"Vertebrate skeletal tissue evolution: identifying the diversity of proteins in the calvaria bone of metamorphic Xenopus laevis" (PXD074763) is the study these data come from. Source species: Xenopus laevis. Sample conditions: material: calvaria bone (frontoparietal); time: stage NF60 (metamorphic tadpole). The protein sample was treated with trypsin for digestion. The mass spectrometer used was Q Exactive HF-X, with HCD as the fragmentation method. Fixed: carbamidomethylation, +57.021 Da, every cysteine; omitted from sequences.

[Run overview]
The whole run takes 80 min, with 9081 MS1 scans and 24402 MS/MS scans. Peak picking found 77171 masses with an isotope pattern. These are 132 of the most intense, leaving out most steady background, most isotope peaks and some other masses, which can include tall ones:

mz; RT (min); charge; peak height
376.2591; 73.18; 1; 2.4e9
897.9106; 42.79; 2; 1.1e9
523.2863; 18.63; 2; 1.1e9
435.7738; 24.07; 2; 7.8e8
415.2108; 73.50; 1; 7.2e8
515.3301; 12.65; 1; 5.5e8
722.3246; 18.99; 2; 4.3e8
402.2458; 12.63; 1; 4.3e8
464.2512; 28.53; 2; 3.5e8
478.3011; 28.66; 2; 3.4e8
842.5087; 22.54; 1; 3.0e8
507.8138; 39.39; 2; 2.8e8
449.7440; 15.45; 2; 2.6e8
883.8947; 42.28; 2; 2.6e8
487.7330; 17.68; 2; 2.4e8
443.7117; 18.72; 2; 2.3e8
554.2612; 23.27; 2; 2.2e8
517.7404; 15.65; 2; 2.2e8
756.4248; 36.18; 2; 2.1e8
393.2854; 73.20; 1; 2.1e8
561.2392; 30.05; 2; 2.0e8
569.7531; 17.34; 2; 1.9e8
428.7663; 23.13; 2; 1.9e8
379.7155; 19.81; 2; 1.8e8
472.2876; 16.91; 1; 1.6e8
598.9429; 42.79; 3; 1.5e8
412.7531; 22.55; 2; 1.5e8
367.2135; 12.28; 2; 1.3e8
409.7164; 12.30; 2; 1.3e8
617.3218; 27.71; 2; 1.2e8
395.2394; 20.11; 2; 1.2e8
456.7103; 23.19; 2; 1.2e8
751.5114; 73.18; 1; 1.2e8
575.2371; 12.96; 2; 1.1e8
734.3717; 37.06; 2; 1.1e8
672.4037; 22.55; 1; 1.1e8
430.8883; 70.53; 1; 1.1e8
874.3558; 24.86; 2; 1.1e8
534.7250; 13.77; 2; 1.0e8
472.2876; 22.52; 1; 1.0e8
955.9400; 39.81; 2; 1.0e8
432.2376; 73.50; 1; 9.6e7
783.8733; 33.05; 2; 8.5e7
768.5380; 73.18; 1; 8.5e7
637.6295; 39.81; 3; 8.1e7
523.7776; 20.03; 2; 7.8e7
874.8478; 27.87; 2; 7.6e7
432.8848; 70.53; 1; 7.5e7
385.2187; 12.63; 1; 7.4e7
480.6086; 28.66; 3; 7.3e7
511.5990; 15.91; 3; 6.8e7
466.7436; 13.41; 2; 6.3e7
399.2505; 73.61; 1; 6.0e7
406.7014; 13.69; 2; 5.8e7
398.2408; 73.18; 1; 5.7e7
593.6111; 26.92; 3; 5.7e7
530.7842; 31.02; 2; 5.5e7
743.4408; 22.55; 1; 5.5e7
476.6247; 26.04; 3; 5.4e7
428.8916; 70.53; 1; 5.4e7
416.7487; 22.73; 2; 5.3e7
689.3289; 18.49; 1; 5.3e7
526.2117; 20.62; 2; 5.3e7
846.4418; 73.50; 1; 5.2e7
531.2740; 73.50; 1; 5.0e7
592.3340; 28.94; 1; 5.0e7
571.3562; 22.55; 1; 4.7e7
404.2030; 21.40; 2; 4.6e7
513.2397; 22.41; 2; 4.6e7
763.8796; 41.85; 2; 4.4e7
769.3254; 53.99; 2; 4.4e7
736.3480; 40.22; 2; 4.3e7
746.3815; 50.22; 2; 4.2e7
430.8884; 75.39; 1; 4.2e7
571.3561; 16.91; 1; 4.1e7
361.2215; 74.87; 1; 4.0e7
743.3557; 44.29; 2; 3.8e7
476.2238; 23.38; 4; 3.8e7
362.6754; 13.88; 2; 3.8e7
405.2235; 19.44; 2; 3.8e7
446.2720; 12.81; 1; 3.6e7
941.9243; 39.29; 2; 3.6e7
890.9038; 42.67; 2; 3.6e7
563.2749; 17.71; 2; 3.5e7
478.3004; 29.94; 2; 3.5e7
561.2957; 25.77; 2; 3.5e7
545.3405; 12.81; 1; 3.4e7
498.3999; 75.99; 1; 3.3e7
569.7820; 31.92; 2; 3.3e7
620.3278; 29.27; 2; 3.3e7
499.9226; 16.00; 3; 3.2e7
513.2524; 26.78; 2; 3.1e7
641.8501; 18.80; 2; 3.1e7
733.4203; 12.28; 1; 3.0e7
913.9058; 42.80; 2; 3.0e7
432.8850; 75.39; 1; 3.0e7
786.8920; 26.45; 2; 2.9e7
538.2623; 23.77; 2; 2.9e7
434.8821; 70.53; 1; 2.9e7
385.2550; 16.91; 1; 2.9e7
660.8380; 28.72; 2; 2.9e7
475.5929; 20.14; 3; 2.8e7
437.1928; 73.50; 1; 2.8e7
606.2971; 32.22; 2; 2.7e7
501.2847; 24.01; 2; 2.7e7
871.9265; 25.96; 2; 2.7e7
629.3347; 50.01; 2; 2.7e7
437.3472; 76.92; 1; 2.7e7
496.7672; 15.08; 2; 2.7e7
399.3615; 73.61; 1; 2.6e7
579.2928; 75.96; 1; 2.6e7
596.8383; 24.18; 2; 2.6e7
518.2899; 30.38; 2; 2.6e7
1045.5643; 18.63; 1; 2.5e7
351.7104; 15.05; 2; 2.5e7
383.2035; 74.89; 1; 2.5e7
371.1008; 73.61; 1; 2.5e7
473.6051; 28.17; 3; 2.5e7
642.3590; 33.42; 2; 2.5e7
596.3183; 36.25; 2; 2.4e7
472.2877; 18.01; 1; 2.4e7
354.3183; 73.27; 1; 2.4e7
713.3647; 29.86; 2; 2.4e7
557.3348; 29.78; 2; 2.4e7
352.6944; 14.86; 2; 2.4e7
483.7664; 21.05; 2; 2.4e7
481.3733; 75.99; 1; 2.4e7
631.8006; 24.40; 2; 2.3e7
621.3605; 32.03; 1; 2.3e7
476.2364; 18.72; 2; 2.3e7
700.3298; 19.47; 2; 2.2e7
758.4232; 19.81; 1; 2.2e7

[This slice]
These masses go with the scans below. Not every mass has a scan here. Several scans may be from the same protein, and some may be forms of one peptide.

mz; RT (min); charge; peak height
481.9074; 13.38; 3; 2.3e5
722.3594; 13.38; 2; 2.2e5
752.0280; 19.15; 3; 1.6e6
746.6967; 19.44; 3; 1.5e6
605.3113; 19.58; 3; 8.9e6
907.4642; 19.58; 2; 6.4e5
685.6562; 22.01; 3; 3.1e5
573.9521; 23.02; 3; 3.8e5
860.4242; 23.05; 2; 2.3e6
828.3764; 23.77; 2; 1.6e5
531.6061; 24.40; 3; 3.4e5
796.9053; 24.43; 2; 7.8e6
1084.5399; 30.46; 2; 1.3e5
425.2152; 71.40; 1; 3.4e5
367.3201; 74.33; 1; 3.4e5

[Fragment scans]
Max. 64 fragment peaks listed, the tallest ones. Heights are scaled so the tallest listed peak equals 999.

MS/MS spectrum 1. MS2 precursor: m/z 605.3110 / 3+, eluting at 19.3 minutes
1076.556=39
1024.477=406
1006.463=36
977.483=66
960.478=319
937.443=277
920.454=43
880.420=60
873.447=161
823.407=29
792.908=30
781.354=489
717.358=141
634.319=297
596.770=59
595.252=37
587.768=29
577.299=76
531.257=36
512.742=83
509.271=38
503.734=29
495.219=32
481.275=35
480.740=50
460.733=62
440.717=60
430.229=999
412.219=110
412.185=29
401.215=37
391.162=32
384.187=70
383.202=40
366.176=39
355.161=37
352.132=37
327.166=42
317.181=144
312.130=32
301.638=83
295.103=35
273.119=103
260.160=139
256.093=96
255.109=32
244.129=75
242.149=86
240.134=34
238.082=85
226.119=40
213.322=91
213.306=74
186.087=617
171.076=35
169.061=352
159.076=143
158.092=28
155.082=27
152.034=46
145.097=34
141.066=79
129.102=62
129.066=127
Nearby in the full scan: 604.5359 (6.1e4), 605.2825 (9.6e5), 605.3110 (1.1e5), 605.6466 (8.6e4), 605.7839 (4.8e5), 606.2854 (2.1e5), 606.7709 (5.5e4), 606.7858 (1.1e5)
Interpreted peaks:
| m/z | ion |
|---|---|
| 129.10 | y1-H2O |
| 141.07 | b2-H2O |
| 159.08 | b2 |
| 317.18 | y3 |
| 327.17 | b4 |
| 366.18 | b5-H2O |
| 384.19 | b5 |
| 460.73 | y10++ |
| 792.91 | y18++ |
| 823.41 | y9 |
| 920.45 | y10 |
| 977.48 | y11 |
| 1076.56 | y12 |
Best candidate: TGAPGP[Oxidation]AGIVGPGGPTGHP[Oxidation]GK
P(correct): 35%
Other candidates: -

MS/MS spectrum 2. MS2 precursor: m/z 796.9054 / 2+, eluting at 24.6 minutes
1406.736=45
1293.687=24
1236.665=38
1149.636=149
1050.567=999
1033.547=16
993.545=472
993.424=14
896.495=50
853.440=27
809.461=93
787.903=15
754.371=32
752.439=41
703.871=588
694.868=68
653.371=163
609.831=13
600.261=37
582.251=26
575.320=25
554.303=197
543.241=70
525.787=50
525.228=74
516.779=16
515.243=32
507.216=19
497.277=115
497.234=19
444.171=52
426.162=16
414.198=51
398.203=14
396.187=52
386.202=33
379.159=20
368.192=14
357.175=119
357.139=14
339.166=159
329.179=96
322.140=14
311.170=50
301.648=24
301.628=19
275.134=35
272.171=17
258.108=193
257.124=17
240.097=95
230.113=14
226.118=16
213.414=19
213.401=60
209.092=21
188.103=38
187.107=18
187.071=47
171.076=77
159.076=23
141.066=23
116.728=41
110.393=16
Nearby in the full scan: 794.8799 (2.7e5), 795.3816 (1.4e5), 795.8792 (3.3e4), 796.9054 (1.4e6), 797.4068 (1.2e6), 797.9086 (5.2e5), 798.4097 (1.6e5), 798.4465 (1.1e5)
Interpreted peaks:
| m/z | ion |
|---|---|
| 159.08 | a2 |
| 171.08 | internal P[Oxidation]G |
| 187.07 | b2 |
| 187.11 | internal SV |
| 226.12 | internal GPA |
| 240.10 | internal P[Oxidation]GS-H2O |
| 258.11 | internal P[Oxidation]GS |
| 272.17 | y2 |
| 357.14 | b4 |
| 357.18 | internal P[Oxidation]GSV |
| 414.20 | internal P[Oxidation]GSVG |
| 426.16 | b5-H2O |
| 444.17 | b5 |
| 497.28 | y5 |
| 515.24 | a6 |
| 516.78 | y12-H2O++ |
| 525.23 | b6-H2O |
| 525.79 | y12++ |
| 543.24 | b6 |
| 554.30 | y6 |
| 575.32 | y13++ |
| 582.25 | b7-H2O |
| 600.26 | b7 |
| 609.83 | y14-H2O++ |
| 653.37 | y7 |
| 694.87 | y16-H2O++ |
| 703.87 | y16++ |
| 752.44 | y8 |
| 787.90 | parent-H2O++ |
| 809.46 | y9 |
| 896.50 | y10 |
| 993.55 | y11 |
| 1033.55 | y12-NH3 |
| 1050.57 | y12 |
| 1149.64 | y13 |
| 1236.67 | y14 |
| 1293.69 | y15 |
| 1406.74 | y16 |
Best candidate: GEP[Oxidation]GSVGPSGVVGPAGPR
P(correct): 90%
Other candidates: -

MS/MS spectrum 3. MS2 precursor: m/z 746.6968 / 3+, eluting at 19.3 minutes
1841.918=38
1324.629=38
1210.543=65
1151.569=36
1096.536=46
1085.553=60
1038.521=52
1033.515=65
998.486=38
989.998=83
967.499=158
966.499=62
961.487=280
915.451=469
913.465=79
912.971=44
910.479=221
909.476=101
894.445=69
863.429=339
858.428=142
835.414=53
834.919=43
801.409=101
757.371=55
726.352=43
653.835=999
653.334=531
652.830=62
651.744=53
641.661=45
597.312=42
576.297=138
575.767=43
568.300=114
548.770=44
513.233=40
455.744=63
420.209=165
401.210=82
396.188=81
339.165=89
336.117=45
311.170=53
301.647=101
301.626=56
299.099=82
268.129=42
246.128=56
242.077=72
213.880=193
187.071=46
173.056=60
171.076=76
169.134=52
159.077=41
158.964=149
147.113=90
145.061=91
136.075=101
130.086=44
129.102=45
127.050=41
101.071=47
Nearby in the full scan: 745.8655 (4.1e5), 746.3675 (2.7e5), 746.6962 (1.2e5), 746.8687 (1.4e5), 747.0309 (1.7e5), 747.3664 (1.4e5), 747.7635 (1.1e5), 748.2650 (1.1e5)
Interpreted peaks:
| m/z | ion |
|---|---|
| 101.07 | imm. Q |
| 129.10 | y1-H2O |
| 130.09 | y1-NH3 |
| 145.06 | a2 |
| 147.11 | y1 |
| 173.06 | b2 |
| 242.08 | b3-H2O |
| 299.10 | b4-H2O |
| 311.17 | internal GPVG |
| 401.21 | y8++ |
| 420.21 | y4 |
| 513.23 | b6 |
| 576.30 | y6 |
| 726.35 | b8 |
| 801.41 | y8 |
| 834.92 | y17++ |
| 835.41 | y17++ 13C |
| 858.43 | y9 |
| 863.43 | y18++ |
| 912.97 | y19++ |
| 913.47 | y19++ 13C |
| 915.45 | y10 |
| 961.49 | y20++ |
| 990.00 | y21++ |
| 1033.52 | y22++ |
| 1085.55 | y12 |
| 1210.54 | b13 |
Best candidate: GDSGPVGRP[Oxidation]GEQGIGGPQGVSGEK
P(correct): 70%
Other candidates: -

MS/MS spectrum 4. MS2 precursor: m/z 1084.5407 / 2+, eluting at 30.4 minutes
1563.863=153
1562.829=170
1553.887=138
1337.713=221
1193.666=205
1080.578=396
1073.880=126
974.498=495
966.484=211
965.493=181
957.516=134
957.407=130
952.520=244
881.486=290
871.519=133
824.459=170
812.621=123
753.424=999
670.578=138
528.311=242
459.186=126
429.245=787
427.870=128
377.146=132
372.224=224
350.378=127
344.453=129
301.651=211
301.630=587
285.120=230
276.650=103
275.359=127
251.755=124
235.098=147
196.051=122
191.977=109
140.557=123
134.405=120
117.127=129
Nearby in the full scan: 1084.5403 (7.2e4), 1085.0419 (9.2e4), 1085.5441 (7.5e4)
Interpreted peaks:
| m/z | ion |
|---|---|
| 285.12 | internal P[Oxidation]GN |
| 372.22 | y4 |
| 429.25 | y5 |
| 528.31 | y6 |
| 753.42 | y9 |
| 824.46 | y10 |
| 881.49 | y11 |
| 952.52 | y12 |
| 957.41 | b11-H2O |
| 965.49 | y24-H2O++ |
| 974.50 | y24++ |
| 1080.58 | y14 |
| 1193.67 | y15 |
| 1337.71 | y17 |
| 1562.83 | y20 |
Best candidate: GYP[Oxidation]GNTGPAGSLGAAGAPGAVGPAGK
P(correct): 35%
Other candidates: -

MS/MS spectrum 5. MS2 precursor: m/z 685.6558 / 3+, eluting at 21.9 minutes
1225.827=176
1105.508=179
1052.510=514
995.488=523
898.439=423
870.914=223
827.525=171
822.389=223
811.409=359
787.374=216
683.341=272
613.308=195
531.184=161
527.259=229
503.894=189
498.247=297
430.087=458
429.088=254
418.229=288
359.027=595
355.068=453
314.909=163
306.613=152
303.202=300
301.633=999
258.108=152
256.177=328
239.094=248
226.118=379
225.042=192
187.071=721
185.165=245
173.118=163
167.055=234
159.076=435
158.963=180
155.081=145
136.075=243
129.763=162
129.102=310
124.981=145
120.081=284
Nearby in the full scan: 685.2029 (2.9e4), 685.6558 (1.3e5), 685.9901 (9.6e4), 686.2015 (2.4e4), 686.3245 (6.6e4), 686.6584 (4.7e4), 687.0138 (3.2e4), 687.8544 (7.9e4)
Interpreted peaks:
| m/z | ion |
|---|---|
| 120.08 | imm. F |
| 129.10 | y1-H2O |
| 159.08 | a2 |
| 187.07 | b2 |
| 226.12 | internal AGP |
| 258.11 | b3 |
| 303.20 | y3 |
| 418.23 | y4 |
| 498.25 | y11++ |
| 683.34 | y7 |
| 811.41 | y9 |
| 822.39 | y19++ |
| 870.91 | y20++ |
| 898.44 | y10 |
| 995.49 | y11 |
| 1052.51 | y12 |
Best candidate: GEAGPAGSTGFAGPSGAAGHN[Deamidated]GVK
P(correct): 90%
Other candidates: -

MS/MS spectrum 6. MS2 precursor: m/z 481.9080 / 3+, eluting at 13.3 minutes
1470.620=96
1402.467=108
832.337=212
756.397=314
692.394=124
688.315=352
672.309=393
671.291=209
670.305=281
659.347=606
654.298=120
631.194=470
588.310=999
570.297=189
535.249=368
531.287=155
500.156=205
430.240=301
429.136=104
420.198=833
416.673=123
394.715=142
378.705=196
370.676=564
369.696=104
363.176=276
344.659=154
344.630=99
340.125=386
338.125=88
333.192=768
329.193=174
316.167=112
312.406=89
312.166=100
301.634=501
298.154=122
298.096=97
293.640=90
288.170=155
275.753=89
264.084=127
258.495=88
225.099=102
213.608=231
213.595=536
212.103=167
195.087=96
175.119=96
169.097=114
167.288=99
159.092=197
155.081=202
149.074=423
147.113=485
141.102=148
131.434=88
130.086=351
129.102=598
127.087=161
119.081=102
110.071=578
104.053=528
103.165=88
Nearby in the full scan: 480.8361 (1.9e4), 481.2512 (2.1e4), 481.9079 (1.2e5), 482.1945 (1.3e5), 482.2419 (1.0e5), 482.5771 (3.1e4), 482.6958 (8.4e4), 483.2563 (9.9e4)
Interpreted peaks:
| m/z | ion |
|---|---|
| 110.07 | imm. H |
| 175.12 | y1 |
| 195.09 | b2 |
| 312.17 | y3-NH3 |
| 329.19 | y3 |
| 344.66 | b8++ |
| 363.18 | b4 |
| 369.70 | y8-H2O++ |
| 378.71 | y8++ |
| 420.20 | b5 |
| 430.24 | y4 |
| 531.29 | y5 |
| 570.30 | y6-H2O |
| 588.31 | y6 |
| 659.35 | y7 |
| 670.31 | b8-H2O |
| 671.29 | b8-NH3 |
| 688.32 | b8 |
| 756.40 | y8 |
Best candidate: HGPAGPNGPAGTTGPR
P(correct): 99%
Other candidates: -

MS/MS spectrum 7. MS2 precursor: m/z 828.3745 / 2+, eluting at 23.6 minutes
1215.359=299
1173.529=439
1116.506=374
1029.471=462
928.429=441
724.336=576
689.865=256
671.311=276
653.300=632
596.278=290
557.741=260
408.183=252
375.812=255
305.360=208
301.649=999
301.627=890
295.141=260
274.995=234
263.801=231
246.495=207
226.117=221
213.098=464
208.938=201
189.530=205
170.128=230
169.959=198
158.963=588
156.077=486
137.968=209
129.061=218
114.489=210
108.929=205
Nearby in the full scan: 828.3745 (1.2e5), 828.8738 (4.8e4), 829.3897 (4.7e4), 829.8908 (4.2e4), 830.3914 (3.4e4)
Relative to scan 5, the neutral mass is about 399.21 Da lighter. Moved by the same mass, divided by the ion's charge: that scan's y11 to 596.28 (y7 here), y12 to 653.30 (y8 here), y20++ to 671.31 (y16++ here).
Interpreted peaks:
| m/z | ion |
|---|---|
| 156.08 | y1 |
| 213.10 | y2 |
| 226.12 | internal AGP |
| 596.28 | y7 |
| 653.30 | y8 |
| 671.31 | y16++ |
| 724.34 | y9 |
| 928.43 | y11 |
| 1029.47 | y12 |
| 1116.51 | y13 |
| 1173.53 | y14 |
Best candidate: GEAGPAGSTGFAGPSGAAGH
P(correct): 99%
Other candidates: -

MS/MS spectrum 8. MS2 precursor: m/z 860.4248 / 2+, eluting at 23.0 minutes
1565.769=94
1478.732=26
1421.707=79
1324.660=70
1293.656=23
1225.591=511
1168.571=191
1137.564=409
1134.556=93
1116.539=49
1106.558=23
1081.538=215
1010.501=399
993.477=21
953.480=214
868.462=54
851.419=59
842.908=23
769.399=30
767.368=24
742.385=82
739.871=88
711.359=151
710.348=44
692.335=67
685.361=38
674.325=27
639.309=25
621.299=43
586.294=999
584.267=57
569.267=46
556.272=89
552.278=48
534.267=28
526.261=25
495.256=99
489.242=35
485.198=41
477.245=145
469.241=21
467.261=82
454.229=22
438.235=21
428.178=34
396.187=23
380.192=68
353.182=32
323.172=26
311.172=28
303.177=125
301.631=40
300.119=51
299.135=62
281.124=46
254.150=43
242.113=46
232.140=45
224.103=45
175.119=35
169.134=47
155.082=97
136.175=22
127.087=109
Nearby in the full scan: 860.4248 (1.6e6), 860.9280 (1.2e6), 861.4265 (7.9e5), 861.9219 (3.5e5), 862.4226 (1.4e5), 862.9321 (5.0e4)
Interpreted peaks:
| m/z | ion |
|---|---|
| 127.09 | a2 |
| 155.08 | b2 |
| 175.12 | y1 |
| 224.10 | b3-H2O |
| 232.14 | y2 |
| 242.11 | b3 |
| 254.15 | internal GPV |
| 281.12 | b4-H2O |
| 299.14 | b4 |
| 303.18 | y3 |
| 311.17 | internal GPVG |
| 396.19 | b5 |
| 438.24 | internal PSGPV |
| 467.26 | a6 |
| 469.24 | internal PVGSAG |
| 477.25 | y10++ |
| 489.24 | y5 |
| 495.26 | b6 |
| 534.27 | b7-H2O |
| 552.28 | b7 |
| 569.27 | y6-NH3 |
| 586.29 | y6 |
| 621.30 | b8-H2O |
| 639.31 | b8 |
| 685.36 | y7 |
| 692.34 | b9-H2O |
| 710.35 | b9 |
| 711.36 | y16++ |
| 739.87 | y17++ |
| 742.39 | y8 |
| 767.37 | b10 |
| 851.42 | parent-H2O++ |
| 953.48 | y10 |
| 993.48 | y11-NH3 |
| 1010.50 | y11 |
| 1081.54 | y12 |
| 1106.56 | a14 |
| 1116.54 | b14-H2O |
| 1134.56 | b14 |
| 1168.57 | y13 |
| 1225.59 | y14 |
| 1324.66 | y15 |
| 1421.71 | y16 |
| 1478.73 | y17 |
| 1565.77 | y18 |
Best candidate: GPSGPVGSAGPNGVPGEAGR
P(correct): 99%
Other candidates: -

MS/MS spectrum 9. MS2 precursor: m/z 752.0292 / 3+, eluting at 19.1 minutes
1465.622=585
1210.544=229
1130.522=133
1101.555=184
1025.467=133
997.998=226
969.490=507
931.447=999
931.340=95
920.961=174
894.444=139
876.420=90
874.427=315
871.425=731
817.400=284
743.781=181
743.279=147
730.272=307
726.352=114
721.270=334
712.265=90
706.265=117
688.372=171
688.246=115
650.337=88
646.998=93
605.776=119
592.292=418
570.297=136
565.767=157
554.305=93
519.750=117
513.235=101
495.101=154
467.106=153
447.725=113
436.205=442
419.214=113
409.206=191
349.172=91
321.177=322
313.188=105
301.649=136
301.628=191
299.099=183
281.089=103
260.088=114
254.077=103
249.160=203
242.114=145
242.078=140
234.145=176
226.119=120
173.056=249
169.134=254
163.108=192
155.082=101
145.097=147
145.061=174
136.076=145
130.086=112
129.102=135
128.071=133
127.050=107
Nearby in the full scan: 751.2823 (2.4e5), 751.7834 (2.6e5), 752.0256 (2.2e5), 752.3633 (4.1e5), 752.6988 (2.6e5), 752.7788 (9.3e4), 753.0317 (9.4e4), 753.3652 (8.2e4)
Interpreted peaks: no ion series assigned
Best candidate: no confident match

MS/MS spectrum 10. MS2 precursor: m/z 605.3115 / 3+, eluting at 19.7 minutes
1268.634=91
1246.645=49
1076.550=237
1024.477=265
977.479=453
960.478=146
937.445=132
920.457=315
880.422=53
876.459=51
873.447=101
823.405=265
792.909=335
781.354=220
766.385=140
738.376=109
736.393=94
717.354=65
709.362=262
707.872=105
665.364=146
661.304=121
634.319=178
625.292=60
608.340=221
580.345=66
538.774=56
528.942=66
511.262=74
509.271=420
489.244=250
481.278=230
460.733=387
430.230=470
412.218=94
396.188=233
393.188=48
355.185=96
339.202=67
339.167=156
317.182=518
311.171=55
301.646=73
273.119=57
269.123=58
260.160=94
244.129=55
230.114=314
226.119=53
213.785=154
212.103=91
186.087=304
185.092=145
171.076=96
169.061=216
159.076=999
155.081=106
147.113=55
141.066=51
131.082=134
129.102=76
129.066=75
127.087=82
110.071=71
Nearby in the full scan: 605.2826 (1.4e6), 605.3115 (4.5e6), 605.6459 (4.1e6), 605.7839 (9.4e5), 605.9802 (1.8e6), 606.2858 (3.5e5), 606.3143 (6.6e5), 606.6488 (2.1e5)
Interpreted peaks:
| m/z | ion |
|---|---|
| 110.07 | imm. H |
| 127.09 | internal GP-CO |
| 129.07 | internal GA |
| 129.10 | y1-H2O |
| 131.08 | a2 |
| 141.07 | b2-H2O |
| 147.11 | y1 |
| 155.08 | internal GP |
| 159.08 | b2 |
| 171.08 | internal P[Oxidation]G |
| 185.09 | internal AP[Oxidation] |
| 212.10 | b3-H2O |
| 226.12 | internal GPA |
| 230.11 | b3 |
| 269.12 | internal GPGG |
| 311.17 | internal VGPG |
| 317.18 | y3 |
| 339.17 | internal AP[Oxidation]GP |
| 339.20 | internal PAGI |
| 355.19 | y7++ |
| 393.19 | internal PTGH |
| 396.19 | internal P[Oxidation]GPAG |
| 460.73 | y10++ |
| 489.24 | y11++ |
| 509.27 | internal P[Oxidation]GPAGI |
| 511.26 | y5 |
| 528.94 | y18+++ |
| 538.77 | y12++ |
| 625.29 | b8 |
| 707.87 | y16++ |
| 709.36 | y7 |
| 736.39 | y17++ |
| 738.38 | b9 |
| 766.39 | y8 |
| 792.91 | y18++ |
| 823.41 | y9 |
| 876.46 | b11-H2O |
| 920.46 | y10 |
| 977.48 | y11 |
| 1076.55 | y12 |
| 1246.65 | y14 |
Best candidate: TGAP[Oxidation]GPAGIVGPGGPTGHP[Oxidation]GK
P(correct): 75%
Other candidates: -

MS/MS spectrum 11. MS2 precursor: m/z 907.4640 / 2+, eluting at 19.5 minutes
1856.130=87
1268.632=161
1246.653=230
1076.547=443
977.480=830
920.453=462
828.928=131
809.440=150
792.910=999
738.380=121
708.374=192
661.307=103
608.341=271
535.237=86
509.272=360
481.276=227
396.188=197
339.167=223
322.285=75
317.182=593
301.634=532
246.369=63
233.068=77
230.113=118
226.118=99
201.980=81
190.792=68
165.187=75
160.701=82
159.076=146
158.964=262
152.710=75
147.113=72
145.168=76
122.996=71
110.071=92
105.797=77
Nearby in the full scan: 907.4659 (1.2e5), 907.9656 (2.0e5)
Interpreted peaks:
| m/z | ion |
|---|---|
| 110.07 | imm. H |
| 147.11 | y1 |
| 159.08 | b2 |
| 226.12 | internal GPA |
| 230.11 | b3 |
| 317.18 | y3 |
| 339.17 | internal AP[Oxidation]GP |
| 396.19 | internal P[Oxidation]GPAG |
| 509.27 | internal P[Oxidation]GPAGI |
| 738.38 | b9 |
| 792.91 | y18++ |
| 920.45 | y10 |
| 977.48 | y11 |
| 1076.55 | y12 |
| 1246.65 | y14 |
Best candidate: TGAP[Oxidation]GPAGIVGPGGPTGHP[Oxidation]GK
P(correct): 35%
Other candidates: -

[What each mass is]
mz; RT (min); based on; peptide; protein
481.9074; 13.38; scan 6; HGPAGPNGPAGTTGPR; Fibrillar collagen NC1 domain-containing protein (A0A974HDI8)
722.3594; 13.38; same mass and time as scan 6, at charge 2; HGPAGPNGPAGTTGPR; Fibrillar collagen NC1 domain-containing protein (A0A974HDI8)
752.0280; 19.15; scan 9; unknown; -
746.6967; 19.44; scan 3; GDSGPVGRP[Oxidation]GEQGIGGPQGVSGEK (uncertain); Fibrillar collagen NC1 domain-containing protein (A0A974HDI8), if the peptide is right
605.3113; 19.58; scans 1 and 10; TGAP[Oxidation]GPAGIVGPGGPTGHP[Oxidation]GK (uncertain); Fibrillar collagen NC1 domain-containing protein (A0A974HDI8), if the peptide is right
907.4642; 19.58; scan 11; TGAP[Oxidation]GPAGIVGPGGPTGHP[Oxidation]GK (only a guess); Fibrillar collagen NC1 domain-containing protein (A0A974HDI8), if the peptide is right
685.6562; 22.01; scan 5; GEAGPAGSTGFAGPSGAAGHN[Deamidated]GVK; Fibrillar collagen NC1 domain-containing protein (A0A974HDI8)
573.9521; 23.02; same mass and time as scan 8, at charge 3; GPSGPVGSAGPNGVPGEAGR; Fibrillar collagen NC1 domain-containing protein (A0A974HDI8)
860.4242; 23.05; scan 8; GPSGPVGSAGPNGVPGEAGR; Fibrillar collagen NC1 domain-containing protein (A0A974HDI8)
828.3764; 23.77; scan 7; GEAGPAGSTGFAGPSGAAGH; Fibrillar collagen NC1 domain-containing protein (A0A974HDI8)
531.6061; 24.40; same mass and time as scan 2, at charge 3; GEP[Oxidation]GSVGPSGVVGPAGPR; Fibrillar collagen NC1 domain-containing protein (A0A974HDI8)
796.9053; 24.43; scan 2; GEP[Oxidation]GSVGPSGVVGPAGPR; Fibrillar collagen NC1 domain-containing protein (A0A974HDI8)
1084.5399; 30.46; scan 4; GYP[Oxidation]GNTGPAGSLGAAGAPGAVGPAGK (only a guess); Fibrillar collagen NC1 domain-containing protein (A0A974HDI8), if the peptide is right
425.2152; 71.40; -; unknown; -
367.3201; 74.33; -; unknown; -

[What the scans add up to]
- Scans 2, 5, 6, 7 and 8: 5 peptides of Fibrillar collagen NC1 domain-containing protein (XELAEV_18032976mg, A0A974HDI8). These scans cover residues 723-746, 770-785, 915-934 and 987-1004 of its 1371 residues. Scans 1, 3, 4, 10 and 11 may belong here too.